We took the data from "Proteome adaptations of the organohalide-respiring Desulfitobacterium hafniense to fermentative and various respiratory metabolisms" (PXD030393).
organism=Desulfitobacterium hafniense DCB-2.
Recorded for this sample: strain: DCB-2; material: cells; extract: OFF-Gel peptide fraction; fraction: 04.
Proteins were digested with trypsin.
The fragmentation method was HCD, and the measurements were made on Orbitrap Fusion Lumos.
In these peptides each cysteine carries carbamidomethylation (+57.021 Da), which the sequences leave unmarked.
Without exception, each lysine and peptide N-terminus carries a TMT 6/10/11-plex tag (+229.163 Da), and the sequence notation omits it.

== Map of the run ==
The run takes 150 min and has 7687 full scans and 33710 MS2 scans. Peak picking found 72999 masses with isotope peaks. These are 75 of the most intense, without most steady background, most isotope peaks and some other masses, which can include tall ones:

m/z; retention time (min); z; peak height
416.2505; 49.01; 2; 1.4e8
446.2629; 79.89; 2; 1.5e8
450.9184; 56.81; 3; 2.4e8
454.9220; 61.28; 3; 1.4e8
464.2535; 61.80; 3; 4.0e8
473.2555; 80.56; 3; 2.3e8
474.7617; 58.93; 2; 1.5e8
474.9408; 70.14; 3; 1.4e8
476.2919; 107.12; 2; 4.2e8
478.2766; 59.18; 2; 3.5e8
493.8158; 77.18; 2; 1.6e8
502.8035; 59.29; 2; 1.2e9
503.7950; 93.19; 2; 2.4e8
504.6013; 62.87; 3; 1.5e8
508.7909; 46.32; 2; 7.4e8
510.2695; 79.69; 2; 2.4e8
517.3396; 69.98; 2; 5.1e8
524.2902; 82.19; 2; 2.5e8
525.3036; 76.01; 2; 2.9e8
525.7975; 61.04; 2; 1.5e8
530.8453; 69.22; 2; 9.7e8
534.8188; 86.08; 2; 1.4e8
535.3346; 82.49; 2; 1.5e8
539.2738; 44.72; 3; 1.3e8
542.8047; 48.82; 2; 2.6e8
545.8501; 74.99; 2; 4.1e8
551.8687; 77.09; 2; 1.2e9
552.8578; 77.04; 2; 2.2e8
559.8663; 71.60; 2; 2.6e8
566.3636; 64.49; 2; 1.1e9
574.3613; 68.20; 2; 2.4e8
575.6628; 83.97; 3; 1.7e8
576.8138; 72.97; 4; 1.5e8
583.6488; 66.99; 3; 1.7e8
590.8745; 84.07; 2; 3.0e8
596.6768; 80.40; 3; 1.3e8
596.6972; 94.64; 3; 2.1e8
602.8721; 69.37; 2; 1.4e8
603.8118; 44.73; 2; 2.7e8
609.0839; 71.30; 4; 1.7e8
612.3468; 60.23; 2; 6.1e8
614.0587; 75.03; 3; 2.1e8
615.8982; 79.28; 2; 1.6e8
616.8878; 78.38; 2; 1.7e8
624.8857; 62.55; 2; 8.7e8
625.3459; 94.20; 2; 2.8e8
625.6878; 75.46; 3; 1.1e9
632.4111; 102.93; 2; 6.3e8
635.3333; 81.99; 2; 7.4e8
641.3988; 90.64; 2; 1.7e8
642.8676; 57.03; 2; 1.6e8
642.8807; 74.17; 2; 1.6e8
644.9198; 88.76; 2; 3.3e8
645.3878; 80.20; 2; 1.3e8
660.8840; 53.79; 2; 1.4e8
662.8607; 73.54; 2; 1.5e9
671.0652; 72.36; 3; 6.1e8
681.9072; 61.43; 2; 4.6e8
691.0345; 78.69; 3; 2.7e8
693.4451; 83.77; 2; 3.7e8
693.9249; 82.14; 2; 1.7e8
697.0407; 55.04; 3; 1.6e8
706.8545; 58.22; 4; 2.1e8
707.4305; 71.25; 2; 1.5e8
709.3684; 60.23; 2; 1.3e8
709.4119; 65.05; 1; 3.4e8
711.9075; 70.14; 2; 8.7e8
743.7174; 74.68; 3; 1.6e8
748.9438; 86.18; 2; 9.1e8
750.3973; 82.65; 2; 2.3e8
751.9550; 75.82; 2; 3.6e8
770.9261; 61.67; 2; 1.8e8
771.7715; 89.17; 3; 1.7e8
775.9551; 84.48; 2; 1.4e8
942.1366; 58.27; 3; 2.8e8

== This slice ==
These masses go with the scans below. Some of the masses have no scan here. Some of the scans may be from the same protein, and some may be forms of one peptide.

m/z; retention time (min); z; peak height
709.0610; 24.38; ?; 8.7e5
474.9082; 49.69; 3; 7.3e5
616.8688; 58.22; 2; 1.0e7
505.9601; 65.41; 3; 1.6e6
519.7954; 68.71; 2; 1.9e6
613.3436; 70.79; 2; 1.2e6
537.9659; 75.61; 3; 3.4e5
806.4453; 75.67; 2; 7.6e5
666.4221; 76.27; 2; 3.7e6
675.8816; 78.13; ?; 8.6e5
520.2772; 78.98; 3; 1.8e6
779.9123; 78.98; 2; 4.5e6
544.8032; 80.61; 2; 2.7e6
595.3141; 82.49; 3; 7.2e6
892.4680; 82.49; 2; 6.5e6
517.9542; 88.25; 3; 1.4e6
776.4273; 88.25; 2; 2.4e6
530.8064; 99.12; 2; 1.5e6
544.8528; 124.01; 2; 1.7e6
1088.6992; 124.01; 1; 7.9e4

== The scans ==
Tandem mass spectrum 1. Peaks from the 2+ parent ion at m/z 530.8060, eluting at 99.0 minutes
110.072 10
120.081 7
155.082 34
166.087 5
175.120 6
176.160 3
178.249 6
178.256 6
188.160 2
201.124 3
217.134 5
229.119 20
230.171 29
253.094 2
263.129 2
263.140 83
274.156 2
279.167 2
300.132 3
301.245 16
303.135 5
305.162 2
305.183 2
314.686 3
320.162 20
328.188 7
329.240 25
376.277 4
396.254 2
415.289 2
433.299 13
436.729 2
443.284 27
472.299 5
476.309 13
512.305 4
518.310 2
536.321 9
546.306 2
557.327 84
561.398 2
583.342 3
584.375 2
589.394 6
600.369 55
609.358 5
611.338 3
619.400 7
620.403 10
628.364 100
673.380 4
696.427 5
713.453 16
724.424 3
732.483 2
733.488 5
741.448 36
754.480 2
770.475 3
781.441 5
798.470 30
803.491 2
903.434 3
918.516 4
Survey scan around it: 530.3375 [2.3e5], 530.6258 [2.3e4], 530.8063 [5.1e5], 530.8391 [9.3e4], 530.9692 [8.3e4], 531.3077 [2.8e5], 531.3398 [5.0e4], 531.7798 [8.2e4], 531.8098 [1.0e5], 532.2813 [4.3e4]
Annotation: 166.09 (y1 +F), 263.14 (y2 +P), 320.16 (y3 +G), 329.24 (b1 +V), 443.28 (b2 +N), 557.33 (b3 +N), 628.36 (b4 +A), 741.45 (b5 +L), 798.47 (b6 +G), 611.34 (b4-NH3), 724.42 (b5-NH3), 781.44 (b6-NH3), 301.25 (a1), 415.29 (a2), 600.37 (a4), 713.45 (a5), 770.48 (a6), 155.08 (int. GP), 300.13 (int. NNA), 120.08 (Imm-F), 230.17 (tag ion)
Proposed peptide: VNNALGPF
Confidence: 0.99
From: Proline--tRNA ligase (proS, B8FR28)

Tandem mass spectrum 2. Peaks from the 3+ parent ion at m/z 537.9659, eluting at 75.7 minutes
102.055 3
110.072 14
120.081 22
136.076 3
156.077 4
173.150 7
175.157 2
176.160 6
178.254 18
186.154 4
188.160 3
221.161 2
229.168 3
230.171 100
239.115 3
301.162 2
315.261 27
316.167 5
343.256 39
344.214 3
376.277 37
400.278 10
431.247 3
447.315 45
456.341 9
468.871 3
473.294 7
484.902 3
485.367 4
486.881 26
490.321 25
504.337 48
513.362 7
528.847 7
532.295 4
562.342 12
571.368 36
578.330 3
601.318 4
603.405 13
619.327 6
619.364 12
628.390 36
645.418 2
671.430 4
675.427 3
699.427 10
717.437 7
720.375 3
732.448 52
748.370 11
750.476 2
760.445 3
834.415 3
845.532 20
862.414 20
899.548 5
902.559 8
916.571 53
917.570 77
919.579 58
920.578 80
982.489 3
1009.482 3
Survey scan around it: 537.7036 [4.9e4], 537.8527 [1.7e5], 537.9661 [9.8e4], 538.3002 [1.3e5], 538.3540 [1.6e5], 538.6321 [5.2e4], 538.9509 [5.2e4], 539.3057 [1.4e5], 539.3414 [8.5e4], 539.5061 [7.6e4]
Annotation: 376.28 (y1 +K), 490.32 (y2 +N), 603.41 (y3 +L), 750.48 (y4 +F), 344.21 (b1 +N), 431.25 (b2 +S), 532.30 (b3 +T), 619.33 (b4 +S), 748.37 (b5 +E), 862.41 (b6 +N), 1009.48 (b7 +F), 473.29 (y2-NH3), 601.32 (b4-H2O), 720.38 (a5), 834.42 (a6), 102.06 (Imm-E), 120.08 (Imm-F), 230.17 (tag ion)
Proposed peptide: NSTSENFLNK
Confidence: 0.99
From: DUF370 domain-containing protein (Dhaf_0004, B8FXW9)

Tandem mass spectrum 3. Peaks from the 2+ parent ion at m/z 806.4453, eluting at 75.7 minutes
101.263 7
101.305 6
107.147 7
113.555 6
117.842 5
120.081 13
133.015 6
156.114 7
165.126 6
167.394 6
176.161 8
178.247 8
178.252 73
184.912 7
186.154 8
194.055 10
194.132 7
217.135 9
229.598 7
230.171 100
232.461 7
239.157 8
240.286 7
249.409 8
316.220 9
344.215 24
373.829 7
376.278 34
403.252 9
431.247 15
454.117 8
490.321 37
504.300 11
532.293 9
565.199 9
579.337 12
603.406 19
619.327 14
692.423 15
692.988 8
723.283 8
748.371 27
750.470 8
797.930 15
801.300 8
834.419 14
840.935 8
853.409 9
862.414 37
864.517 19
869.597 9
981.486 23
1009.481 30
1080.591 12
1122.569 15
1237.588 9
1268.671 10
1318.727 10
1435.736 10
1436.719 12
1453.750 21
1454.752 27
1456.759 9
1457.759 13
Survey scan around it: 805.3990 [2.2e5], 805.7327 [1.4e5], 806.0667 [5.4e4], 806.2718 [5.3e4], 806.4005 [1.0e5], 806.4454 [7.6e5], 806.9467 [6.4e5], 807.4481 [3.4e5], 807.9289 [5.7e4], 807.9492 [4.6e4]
The same neutral mass as scan 2, in a different charge state and at about the same time. Recurring here: scan 2's b4, b5, b6, b7, y1, y2, y3 and y4.
Annotation: 376.28 (y1 +K), 490.32 (y2 +N), 603.41 (y3 +L), 750.47 (y4 +F), 864.52 (y5 +N), 1080.59 (y7 +SE), 1268.67 (y9 +ST), 344.22 (b1 +N), 431.25 (b2 +S), 532.29 (b3 +T), 619.33 (b4 +S), 748.37 (b5 +E), 862.41 (b6 +N), 1009.48 (b7 +F), 1122.57 (b8 +L), 316.22 (a1), 403.25 (a2), 504.30 (a3), 834.42 (a6), 981.49 (a7), 797.93 (prec-NH3++), 120.08 (Imm-F), 230.17 (tag ion)
Proposed peptide: NSTSENFLNK
Confidence: 0.99
From: DUF370 domain-containing protein (Dhaf_0004, B8FXW9)

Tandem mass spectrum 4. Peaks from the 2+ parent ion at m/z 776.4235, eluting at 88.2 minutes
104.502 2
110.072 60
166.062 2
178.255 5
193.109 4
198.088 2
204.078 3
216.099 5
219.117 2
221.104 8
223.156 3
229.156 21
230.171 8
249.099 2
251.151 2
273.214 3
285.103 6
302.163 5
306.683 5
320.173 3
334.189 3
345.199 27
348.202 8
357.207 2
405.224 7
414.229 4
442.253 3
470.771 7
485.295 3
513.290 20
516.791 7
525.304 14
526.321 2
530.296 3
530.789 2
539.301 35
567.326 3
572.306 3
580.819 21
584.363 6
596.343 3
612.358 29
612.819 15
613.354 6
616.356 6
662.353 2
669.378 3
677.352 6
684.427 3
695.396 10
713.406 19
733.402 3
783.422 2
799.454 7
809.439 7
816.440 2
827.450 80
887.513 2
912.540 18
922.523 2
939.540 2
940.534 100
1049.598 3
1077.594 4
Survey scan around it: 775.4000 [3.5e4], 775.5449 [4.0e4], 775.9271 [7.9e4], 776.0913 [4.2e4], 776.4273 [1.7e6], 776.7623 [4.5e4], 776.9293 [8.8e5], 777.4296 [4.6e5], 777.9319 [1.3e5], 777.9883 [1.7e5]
Annotation: 229.16 (y2 +PL), 345.20 (b1 +D), 442.25 (b2 +P), 513.29 (b3 +A), 612.36 (b4 +V), 713.41 (b5 +T), 827.45 (b6 +N), 940.53 (b7 +L), 1077.59 (b8 +H), 539.30 (b8++), 612.82 (b9++ +M[+15.9949]), 662.35 (b10++ +V), 695.40 (b5-H2O), 809.44 (b6-H2O), 922.52 (b7-H2O), 530.30 (b8-H2O++), 530.79 (b8-NH3++), 485.30 (a3), 584.36 (a4), 799.45 (a6), 912.54 (a7), 1049.60 (a8), 198.09 (int. TN-H2O), 216.10 (int. TN), 223.16 (int. LH-CO), 251.15 (int. LH), 285.10 (int. HM[+15.9949]), 596.34 (int. PAVTNL), 110.07 (Imm-H), 230.17 (tag ion)
Proposed peptide: DPAVTNLHM[+15.9949]VPL
Confidence: 0.90
From: Trimethylamine-N-oxide reductase (Cytochrome c) (Dhaf_4918, B8G0H6)

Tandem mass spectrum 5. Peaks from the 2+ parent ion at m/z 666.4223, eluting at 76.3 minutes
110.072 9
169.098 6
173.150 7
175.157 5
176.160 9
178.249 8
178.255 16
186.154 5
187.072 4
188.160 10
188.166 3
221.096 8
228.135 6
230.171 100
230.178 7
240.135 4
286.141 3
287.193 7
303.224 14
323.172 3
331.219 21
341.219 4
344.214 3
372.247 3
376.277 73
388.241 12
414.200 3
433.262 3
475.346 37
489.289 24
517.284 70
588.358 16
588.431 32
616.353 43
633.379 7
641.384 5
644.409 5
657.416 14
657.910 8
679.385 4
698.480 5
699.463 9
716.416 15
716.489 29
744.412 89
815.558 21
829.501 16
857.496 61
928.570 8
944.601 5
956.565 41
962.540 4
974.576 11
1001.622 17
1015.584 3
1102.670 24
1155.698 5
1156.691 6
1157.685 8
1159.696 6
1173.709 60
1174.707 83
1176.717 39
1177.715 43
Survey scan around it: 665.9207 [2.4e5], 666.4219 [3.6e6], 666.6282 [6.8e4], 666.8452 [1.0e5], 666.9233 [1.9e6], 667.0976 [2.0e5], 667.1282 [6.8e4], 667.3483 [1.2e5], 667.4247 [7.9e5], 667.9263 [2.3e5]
Annotation: 376.28 (y1 +K), 475.35 (y2 +V), 588.43 (y3 +L), 716.49 (y4 +Q), 815.56 (y5 +V), 944.60 (y6 +E), 1001.62 (y7 +G), 331.22 (b1 +T), 388.24 (b2 +G), 517.28 (b3 +E), 616.35 (b4 +V), 744.41 (b5 +Q), 857.50 (b6 +L), 956.57 (b7 +V), 698.48 (y4-H2O), 699.46 (y4-NH3), 303.22 (a1), 489.29 (a3), 588.36 (a4), 716.42 (a5), 829.50 (a6), 928.57 (a7), 657.42 (prec-H2O++), 657.91 (prec-NH3++), 187.07 (int. GE), 228.14 (int. VQ), 286.14 (int. GEV), 341.22 (int. VQL), 414.20 (int. GEVQ), 230.17 (tag ion)
Proposed peptide: TGEVQLVK
Confidence: 0.99
From: Proline--tRNA ligase (proS, B8FR28)

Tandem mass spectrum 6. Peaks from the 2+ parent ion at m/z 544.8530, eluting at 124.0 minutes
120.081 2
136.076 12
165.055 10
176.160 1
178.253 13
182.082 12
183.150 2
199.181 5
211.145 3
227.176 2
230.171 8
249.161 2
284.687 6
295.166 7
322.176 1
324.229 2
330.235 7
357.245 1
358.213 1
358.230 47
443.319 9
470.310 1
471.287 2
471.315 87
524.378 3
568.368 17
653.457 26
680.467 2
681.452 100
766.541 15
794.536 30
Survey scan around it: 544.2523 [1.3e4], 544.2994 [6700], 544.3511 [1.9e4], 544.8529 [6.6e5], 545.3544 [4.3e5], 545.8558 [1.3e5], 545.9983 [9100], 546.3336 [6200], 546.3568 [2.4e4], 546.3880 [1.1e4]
Annotation: 182.08 (y1 +Y), 295.17 (y2 +L), 358.23 (b1 +Q), 471.32 (b2 +L), 568.37 (b3 +P), 681.45 (b4 +L), 794.54 (b5 +L), 330.24 (a1), 443.32 (a2), 653.46 (a4), 766.54 (a5), 183.15 (int. LP-CO), 199.18 (int. LL-CO), 211.15 (int. LP), 227.18 (int. LL), 324.23 (int. LPL), 136.08 (Imm-Y), 230.17 (tag ion)
Proposed peptide: QLPLLLY
Confidence: 0.99
From: Proline--tRNA ligase (proS, B8FR28)

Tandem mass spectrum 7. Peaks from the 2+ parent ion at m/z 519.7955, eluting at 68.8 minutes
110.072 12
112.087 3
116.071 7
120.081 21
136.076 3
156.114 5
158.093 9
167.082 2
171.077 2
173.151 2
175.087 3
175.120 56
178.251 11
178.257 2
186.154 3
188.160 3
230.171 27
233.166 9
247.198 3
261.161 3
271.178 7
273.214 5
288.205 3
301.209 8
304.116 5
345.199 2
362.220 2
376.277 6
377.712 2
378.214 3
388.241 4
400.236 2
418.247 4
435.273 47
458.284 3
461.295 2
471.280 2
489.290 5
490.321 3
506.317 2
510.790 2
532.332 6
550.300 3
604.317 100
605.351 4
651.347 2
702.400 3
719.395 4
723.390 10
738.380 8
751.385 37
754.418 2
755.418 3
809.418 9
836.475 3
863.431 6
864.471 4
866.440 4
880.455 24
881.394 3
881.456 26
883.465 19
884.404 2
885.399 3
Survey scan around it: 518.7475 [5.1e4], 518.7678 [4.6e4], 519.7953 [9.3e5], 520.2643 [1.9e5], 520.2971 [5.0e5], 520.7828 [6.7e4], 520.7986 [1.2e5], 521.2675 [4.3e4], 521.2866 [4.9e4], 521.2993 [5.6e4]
Annotation: 175.12 (y1 +R), 288.21 (y2 +I), 435.27 (y3 +F), 550.30 (y4 +D), 651.35 (y5 +T), 738.38 (y6 +S), 301.21 (b1 +A), 388.24 (b2 +S), 489.29 (b3 +T), 604.32 (b4 +D), 751.39 (b5 +F), 864.47 (b6 +I), 158.09 (y1-NH3), 271.18 (y2-NH3), 418.25 (y3-NH3), 471.28 (b3-H2O), 273.21 (a1), 461.30 (a3), 723.39 (a5), 836.48 (a6), 510.79 (prec-H2O++), 233.17 (int. FI-CO), 261.16 (int. FI), 304.12 (int. STD), 112.09 (Imm-R-NH3), 120.08 (Imm-F), 230.17 (tag ion)
Proposed peptide: ASTDFIR
Confidence: 0.99
From: DNA repair protein RecN (Dhaf_3483, B8FQ40)

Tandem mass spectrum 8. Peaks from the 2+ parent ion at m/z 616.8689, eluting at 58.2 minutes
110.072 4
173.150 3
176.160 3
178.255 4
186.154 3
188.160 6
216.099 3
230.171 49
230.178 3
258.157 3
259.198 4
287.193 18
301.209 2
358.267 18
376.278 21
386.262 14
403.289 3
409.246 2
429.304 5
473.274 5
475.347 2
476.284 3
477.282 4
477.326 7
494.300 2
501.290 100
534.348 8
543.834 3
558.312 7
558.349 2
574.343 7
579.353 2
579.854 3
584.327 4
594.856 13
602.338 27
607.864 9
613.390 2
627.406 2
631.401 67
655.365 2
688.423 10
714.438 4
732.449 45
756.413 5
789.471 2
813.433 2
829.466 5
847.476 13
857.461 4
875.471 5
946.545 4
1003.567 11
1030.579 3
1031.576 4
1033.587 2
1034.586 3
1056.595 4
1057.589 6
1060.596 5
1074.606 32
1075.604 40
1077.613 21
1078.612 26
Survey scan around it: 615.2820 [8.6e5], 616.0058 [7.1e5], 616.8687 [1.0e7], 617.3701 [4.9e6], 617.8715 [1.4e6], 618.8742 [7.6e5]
Annotation: 376.28 (y1 +K), 477.33 (y2 +T), 534.35 (y3 +G), 631.40 (y4 +P), 732.45 (y5 +T), 847.48 (y6 +D), 946.55 (y7 +V), 287.19 (b1 +G), 386.26 (b2 +V), 501.29 (b3 +D), 602.34 (b4 +T), 756.41 (b6 +PG), 857.46 (b7 +T), 613.39 (y4-H2O), 714.44 (y5-H2O), 829.47 (y6-H2O), 584.33 (b4-H2O), 259.20 (a1), 358.27 (a2), 574.34 (a4), 607.86 (prec-H2O++), 230.17 (tag ion)
Proposed peptide: GVDTPGTK
Confidence: 0.99
From: Proline--tRNA ligase (proS, B8FR28)

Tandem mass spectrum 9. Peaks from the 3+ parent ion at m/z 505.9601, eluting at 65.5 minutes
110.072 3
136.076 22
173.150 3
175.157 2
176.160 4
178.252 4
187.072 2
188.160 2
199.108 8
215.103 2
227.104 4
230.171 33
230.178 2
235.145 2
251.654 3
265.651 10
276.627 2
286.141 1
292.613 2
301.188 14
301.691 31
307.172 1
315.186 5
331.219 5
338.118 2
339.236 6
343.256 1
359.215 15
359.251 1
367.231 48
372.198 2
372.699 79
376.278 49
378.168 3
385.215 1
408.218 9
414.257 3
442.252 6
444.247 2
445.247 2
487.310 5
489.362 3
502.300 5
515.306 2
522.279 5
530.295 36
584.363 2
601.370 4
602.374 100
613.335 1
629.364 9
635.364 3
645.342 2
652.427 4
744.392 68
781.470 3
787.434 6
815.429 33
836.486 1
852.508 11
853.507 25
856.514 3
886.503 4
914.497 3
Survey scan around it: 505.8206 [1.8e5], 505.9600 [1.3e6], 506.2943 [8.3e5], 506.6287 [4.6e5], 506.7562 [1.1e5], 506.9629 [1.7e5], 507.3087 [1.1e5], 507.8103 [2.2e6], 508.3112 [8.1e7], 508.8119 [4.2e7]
Annotation: 376.28 (y1 +K), 602.37 (y3 +PE), 301.69 (y3++), 367.23 (b1 +H), 530.30 (b2 +Y), 265.65 (b2++), 629.36 (b3 +V), 315.19 (b3++), 744.39 (b4 +D), 372.70 (b4++), 815.43 (b5 +A), 408.22 (b5++), 914.50 (b6 +V), 359.25 (y1-NH3), 487.31 (y2-H2O), 584.36 (y3-H2O), 339.24 (a1), 502.30 (a2), 601.37 (a3), 787.43 (a5), 886.50 (a6), 187.07 (int. DA), 199.11 (int. PE-CO), 215.10 (int. VD), 227.10 (int. PE), 286.14 (int. VDA), 378.17 (int. YVD), 110.07 (Imm-H), 136.08 (Imm-Y), 230.17 (tag ion)
Proposed peptide: HYVDAVPEK
Confidence: 0.99
From: Proline--tRNA ligase (proS, B8FR28)

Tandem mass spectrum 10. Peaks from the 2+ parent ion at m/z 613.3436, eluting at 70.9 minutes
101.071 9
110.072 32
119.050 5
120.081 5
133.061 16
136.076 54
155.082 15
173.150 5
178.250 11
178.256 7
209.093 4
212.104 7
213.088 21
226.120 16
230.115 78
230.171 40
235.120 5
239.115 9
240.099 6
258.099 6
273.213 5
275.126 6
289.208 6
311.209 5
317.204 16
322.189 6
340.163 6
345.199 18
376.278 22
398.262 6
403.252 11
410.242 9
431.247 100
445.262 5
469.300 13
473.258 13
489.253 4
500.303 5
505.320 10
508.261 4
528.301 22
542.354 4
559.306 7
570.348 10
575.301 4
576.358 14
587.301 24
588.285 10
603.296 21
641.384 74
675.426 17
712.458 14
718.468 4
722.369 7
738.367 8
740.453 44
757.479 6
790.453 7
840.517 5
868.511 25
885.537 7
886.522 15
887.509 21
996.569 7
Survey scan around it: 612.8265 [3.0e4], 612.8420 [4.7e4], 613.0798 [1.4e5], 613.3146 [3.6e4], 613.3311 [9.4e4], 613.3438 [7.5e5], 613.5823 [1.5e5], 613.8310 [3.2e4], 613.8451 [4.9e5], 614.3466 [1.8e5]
Annotation: 133.06 (y1 +N), 230.12 (y2 +P), 317.20 (b1 +S), 431.25 (b2 +N), 528.30 (b3 +P), 641.38 (b4 +L), 740.45 (b5 +V), 868.51 (b6 +Q), 996.57 (b7 +Q), 212.10 (y2-H2O), 213.09 (y2-NH3), 340.16 (y3-H2O), 289.21 (a1), 403.25 (a2), 500.30 (a3), 712.46 (a5), 840.52 (a6), 226.12 (int. QP), 101.07 (Imm-Q), 230.17 (tag ion)
Proposed peptide: SNPLVQQPN
Confidence: 0.99
From: Trimethylamine-N-oxide reductase (Cytochrome c) (Dhaf_4918, B8G0H6)

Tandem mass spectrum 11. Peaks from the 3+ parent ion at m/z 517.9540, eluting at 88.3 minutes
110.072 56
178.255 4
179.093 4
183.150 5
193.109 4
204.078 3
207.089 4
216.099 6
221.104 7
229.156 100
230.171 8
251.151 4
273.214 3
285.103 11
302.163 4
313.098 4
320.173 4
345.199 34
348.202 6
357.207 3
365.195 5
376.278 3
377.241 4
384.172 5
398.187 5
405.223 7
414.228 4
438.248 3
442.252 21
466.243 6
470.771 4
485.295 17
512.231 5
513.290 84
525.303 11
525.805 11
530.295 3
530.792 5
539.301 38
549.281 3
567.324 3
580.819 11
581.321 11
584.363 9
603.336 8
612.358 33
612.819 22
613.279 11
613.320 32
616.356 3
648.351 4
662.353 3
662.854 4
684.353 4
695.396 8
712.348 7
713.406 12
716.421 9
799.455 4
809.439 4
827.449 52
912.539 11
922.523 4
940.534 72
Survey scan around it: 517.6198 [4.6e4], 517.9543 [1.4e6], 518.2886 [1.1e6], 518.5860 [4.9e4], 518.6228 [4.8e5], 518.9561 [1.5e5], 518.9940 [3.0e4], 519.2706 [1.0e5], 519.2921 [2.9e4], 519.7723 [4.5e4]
Same neutral mass as scan 4, in a different charge state and at about the same time. The peaks in common include that scan's b4, b5, b6, b7, b8++, b9++, b10++ and y2.
Annotation: 229.16 (y2 +PL), 345.20 (b1 +D), 442.25 (b2 +P), 513.29 (b3 +A), 612.36 (b4 +V), 713.41 (b5 +T), 827.45 (b6 +N), 940.53 (b7 +L), 539.30 (b8++ +H), 612.82 (b9++ +M[+15.9949]), 662.35 (b10++ +V), 695.40 (b5-H2O), 809.44 (b6-H2O), 922.52 (b7-H2O), 530.30 (b8-H2O++), 530.79 (b8-NH3++), 485.30 (a3), 584.36 (a4), 799.46 (a6), 912.54 (a7), 216.10 (int. TN), 251.15 (int. LH), 285.10 (int. HM[+15.9949]), 365.20 (int. NLH), 384.17 (int. HM[+15.9949]V), 398.19 (int. LHM[+15.9949]), 466.24 (int. TNLH), 512.23 (int. NLHM[+15.9949]), 110.07 (Imm-H), 230.17 (tag ion), 613.32 (b9++ M+1), 662.85 (b10++ M+1)
Proposed peptide: DPAVTNLHM[+15.9949]VPL
Confidence: 0.98
From: Trimethylamine-N-oxide reductase (Cytochrome c) (Dhaf_4918, B8G0H6)

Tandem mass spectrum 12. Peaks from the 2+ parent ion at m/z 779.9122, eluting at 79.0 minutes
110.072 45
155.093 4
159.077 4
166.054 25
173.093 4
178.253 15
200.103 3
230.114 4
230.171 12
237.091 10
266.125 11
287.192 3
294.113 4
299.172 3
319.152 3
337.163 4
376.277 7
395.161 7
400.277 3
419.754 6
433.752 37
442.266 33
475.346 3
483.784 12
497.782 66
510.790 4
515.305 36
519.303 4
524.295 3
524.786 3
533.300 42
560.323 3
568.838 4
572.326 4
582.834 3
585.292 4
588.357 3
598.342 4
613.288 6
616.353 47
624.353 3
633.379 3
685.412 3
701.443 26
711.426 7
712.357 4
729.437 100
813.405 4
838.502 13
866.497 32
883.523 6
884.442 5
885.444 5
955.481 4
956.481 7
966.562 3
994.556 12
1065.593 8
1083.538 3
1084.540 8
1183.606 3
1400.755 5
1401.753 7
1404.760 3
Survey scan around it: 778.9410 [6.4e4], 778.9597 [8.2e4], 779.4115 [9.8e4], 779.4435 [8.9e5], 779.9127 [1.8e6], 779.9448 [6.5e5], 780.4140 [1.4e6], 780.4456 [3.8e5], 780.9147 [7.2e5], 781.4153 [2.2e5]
Annotation: 166.05 (y1 +M[+15.9949]), 237.09 (y2 +A), 294.11 (y3 +G), 395.16 (y4 +T), 287.19 (b1 +G), 400.28 (b2 +L), 515.31 (b3 +D), 616.35 (b4 +T), 729.44 (b5 +L), 866.50 (b6 +H), 433.75 (b6++), 994.56 (b7 +Q), 497.78 (b7++), 1065.59 (b8 +A), 533.30 (b8++), 582.83 (b9++ +V), 173.09 (y2-CH4SO), 230.11 (y3-CH4SO), 598.34 (b4-H2O), 711.43 (b5-H2O), 524.30 (b8-H2O++), 524.79 (b8-NH3++), 624.35 (b10-H2O++), 588.36 (a4), 701.44 (a5), 838.50 (a6), 966.56 (a7), 159.08 (int. TG), 200.10 (int. QA), 266.13 (int. HQ), 299.17 (int. QAV), 337.16 (int. HQA), 110.07 (Imm-H), 230.17 (tag ion)
Proposed peptide: GLDTLHQAVTGAM[+15.9949]
Confidence: 0.99
From: Ferredoxin (Dhaf_3879, B8FSA7)

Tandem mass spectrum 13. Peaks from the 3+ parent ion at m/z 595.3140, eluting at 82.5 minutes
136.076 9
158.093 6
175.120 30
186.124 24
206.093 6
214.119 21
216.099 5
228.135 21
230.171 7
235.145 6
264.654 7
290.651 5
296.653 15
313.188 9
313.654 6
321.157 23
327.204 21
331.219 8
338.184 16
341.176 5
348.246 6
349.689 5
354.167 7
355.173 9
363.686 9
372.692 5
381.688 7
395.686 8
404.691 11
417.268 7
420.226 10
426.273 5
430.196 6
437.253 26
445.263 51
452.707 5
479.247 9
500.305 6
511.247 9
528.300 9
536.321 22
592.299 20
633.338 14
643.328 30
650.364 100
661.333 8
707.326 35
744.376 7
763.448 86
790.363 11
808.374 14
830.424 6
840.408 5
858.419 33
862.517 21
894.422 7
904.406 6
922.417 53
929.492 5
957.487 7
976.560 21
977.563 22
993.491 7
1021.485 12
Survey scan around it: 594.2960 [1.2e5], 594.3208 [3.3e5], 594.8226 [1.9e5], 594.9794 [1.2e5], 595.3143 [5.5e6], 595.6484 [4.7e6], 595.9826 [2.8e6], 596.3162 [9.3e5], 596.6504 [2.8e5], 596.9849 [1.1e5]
Annotation: 175.12 (y1 +R), 338.18 (y2 +Y), 437.25 (y3 +V), 536.32 (y4 +V), 650.36 (y5 +N), 763.45 (y6 +I), 862.52 (y7 +V), 976.56 (y8 +N), 331.22 (b1 +T), 445.26 (b2 +N), 592.30 (b3 +M[+15.9949]), 707.33 (b4 +D), 808.37 (b5 +T), 922.42 (b6 +N), 1021.49 (b7 +V), 158.09 (y1-NH3), 321.16 (y2-NH3), 420.23 (y3-NH3), 633.34 (y5-NH3), 661.33 (y11-H2O++), 528.30 (b3-CH4SO), 643.33 (b4-CH4SO), 744.38 (b5-CH4SO), 790.36 (b5-H2O), 858.42 (b6-CH4SO), 904.41 (b6-H2O), 957.49 (b7-CH4SO), 417.27 (a2), 894.42 (a6), 993.49 (a7), 186.12 (int. NV-CO), 214.12 (int. NV), 216.10 (int. TN), 228.14 (int. IN), 313.19 (int. NVV), 327.20 (int. NVI), 426.27 (int. VINV), 430.20 (int. DTNV), 136.08 (Imm-Y), 230.17 (tag ion), 977.56 (y8 M+1)
Proposed peptide: TNM[+15.9949]DTNVINVVYR
Confidence: 0.99
From: Ribosome hibernation promoting factor (hpf, B8FYZ1)

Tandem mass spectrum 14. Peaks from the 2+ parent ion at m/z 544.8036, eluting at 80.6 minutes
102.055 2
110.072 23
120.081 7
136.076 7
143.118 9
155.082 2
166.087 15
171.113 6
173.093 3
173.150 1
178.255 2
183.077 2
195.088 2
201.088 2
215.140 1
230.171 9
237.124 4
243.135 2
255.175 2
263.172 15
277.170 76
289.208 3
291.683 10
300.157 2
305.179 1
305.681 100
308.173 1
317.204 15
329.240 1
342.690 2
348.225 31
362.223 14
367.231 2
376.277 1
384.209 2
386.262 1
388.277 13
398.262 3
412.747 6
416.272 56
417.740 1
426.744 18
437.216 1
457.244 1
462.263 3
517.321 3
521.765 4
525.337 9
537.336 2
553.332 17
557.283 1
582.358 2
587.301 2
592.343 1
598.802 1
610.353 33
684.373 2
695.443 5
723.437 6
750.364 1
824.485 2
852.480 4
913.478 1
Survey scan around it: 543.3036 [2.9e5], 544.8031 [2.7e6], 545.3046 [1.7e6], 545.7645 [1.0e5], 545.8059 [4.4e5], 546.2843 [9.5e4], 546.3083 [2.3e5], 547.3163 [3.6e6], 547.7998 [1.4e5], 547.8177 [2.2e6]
Annotation: 166.09 (y1 +F), 237.12 (y2 +A), 317.20 (b1 +S), 416.27 (b2 +V), 553.33 (b3 +H), 610.35 (b4 +G), 305.68 (b4++), 723.44 (b5 +L), 362.22 (b5++), 852.48 (b6 +E), 426.74 (b6++), 462.26 (b7++ +A), 398.26 (b2-H2O), 592.34 (b4-H2O), 417.74 (b6-H2O++), 289.21 (a1), 388.28 (a2), 525.34 (a3), 582.36 (a4), 695.44 (a5), 824.49 (a6), 143.12 (int. GL-CO), 171.11 (int. GL), 173.09 (int. EA-CO), 183.08 (int. EA-H2O), 195.09 (int. HG), 201.09 (int. EA), 215.14 (int. LE-CO), 243.14 (int. LE), 300.16 (int. GLE), 308.17 (int. HGL), 437.22 (int. HGLE), 102.06 (Imm-E), 110.07 (Imm-H), 120.08 (Imm-F), 230.17 (tag ion)
Proposed peptide: SVHGLEAF
Confidence: 0.99
From: Trimethylamine-N-oxide reductase (Cytochrome c) (Dhaf_4918, B8G0H6)

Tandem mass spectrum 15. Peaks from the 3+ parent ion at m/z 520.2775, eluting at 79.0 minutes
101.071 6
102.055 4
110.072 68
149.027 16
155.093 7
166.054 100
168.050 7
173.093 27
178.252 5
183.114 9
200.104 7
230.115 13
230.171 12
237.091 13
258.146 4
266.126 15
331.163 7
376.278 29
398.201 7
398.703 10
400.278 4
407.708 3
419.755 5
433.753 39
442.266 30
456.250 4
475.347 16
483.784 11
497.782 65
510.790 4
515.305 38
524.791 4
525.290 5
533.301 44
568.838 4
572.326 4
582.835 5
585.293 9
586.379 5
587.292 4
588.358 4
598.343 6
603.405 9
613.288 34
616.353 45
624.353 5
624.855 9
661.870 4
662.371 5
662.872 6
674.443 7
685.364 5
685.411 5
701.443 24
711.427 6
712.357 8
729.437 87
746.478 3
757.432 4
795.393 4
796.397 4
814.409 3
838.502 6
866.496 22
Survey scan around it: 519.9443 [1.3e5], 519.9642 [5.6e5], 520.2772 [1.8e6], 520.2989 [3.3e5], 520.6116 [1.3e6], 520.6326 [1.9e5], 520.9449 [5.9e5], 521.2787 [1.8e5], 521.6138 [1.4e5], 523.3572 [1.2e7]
The same neutral mass as scan 12, at another charge and at about the same time. Recurring here: that scan's b5, b6, b6++, b7++, b8++, b9++, y1 and y2.
Annotation: 166.05 (y1 +M[+15.9949]), 237.09 (y2 +A), 400.28 (b2 +GL), 515.31 (b3 +D), 616.35 (b4 +T), 729.44 (b5 +L), 866.50 (b6 +H), 433.75 (b6++), 497.78 (b7++ +Q), 533.30 (b8++ +A), 582.84 (b9++ +V), 661.87 (b11++ +TG), 102.06 (y1-CH4SO), 173.09 (y2-CH4SO), 230.12 (y3-CH4SO), 331.16 (y4-CH4SO), 598.34 (b4-H2O), 711.43 (b5-H2O), 524.79 (b8-NH3++), 624.35 (b10-H2O++), 588.36 (a4), 701.44 (a5), 838.50 (a6), 200.10 (int. QA), 258.15 (int. VTG), 266.13 (int. HQ), 101.07 (Imm-Q), 110.07 (Imm-H), 230.17 (tag ion), 525.29 (b8-NH3++ M+1), 662.37 (b11++ M+1), 662.87 (b11++ M+2)
Proposed peptide: GLDTLHQAVTGAM[+15.9949]
Confidence: 0.99
From: Ferredoxin (Dhaf_3879, B8FSA7)

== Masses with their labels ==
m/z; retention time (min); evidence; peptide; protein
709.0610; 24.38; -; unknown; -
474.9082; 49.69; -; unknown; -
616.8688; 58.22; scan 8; GVDTPGTK; proS
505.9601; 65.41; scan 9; HYVDAVPEK; proS
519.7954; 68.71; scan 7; ASTDFIR; DNA repair protein RecN (B8FQ40)
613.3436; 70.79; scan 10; SNPLVQQPN; Trimethylamine-N-oxide reductase (Cytochrome c) (B8G0H6)
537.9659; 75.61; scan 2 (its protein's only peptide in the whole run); NSTSENFLNK; DUF370 domain-containing protein (B8FXW9) (rests on one peptide)
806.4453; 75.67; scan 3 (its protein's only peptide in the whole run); NSTSENFLNK; DUF370 domain-containing protein (B8FXW9) (rests on one peptide)
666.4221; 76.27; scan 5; TGEVQLVK; proS
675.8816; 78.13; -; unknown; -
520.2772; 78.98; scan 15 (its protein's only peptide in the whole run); GLDTLHQAVTGAM[+15.9949]; Ferredoxin (B8FSA7) (rests on one peptide)
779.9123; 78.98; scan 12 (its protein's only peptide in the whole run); GLDTLHQAVTGAM[+15.9949]; Ferredoxin (B8FSA7) (rests on one peptide)
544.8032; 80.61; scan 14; SVHGLEAF; Trimethylamine-N-oxide reductase (Cytochrome c) (B8G0H6)
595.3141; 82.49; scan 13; TNM[+15.9949]DTNVINVVYR; hpf
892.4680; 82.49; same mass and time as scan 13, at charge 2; TNM[+15.9949]DTNVINVVYR; hpf
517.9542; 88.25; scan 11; DPAVTNLHM[+15.9949]VPL; Trimethylamine-N-oxide reductase (Cytochrome c) (B8G0H6)
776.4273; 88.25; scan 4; DPAVTNLHM[+15.9949]VPL; Trimethylamine-N-oxide reductase (Cytochrome c) (B8G0H6)
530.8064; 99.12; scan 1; VNNALGPF; proS
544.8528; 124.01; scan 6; QLPLLLY; proS
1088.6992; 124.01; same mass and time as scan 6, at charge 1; QLPLLLY; proS

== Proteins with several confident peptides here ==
- Scans 1, 5, 6, 8 and 9: 5 peptides of Proline--tRNA ligase (proS, B8FR28). These scans cover residues 127-133, 255-262, 306-313, 368-376 and 549-556 of its 575 residues.
- Scans 4, 10, 11 and 14: 3 peptides of Trimethylamine-N-oxide reductase (Cytochrome c) (Dhaf_4918, B8G0H6). These scans cover residues 168-179, 240-247 and 371-379 of its 668 residues.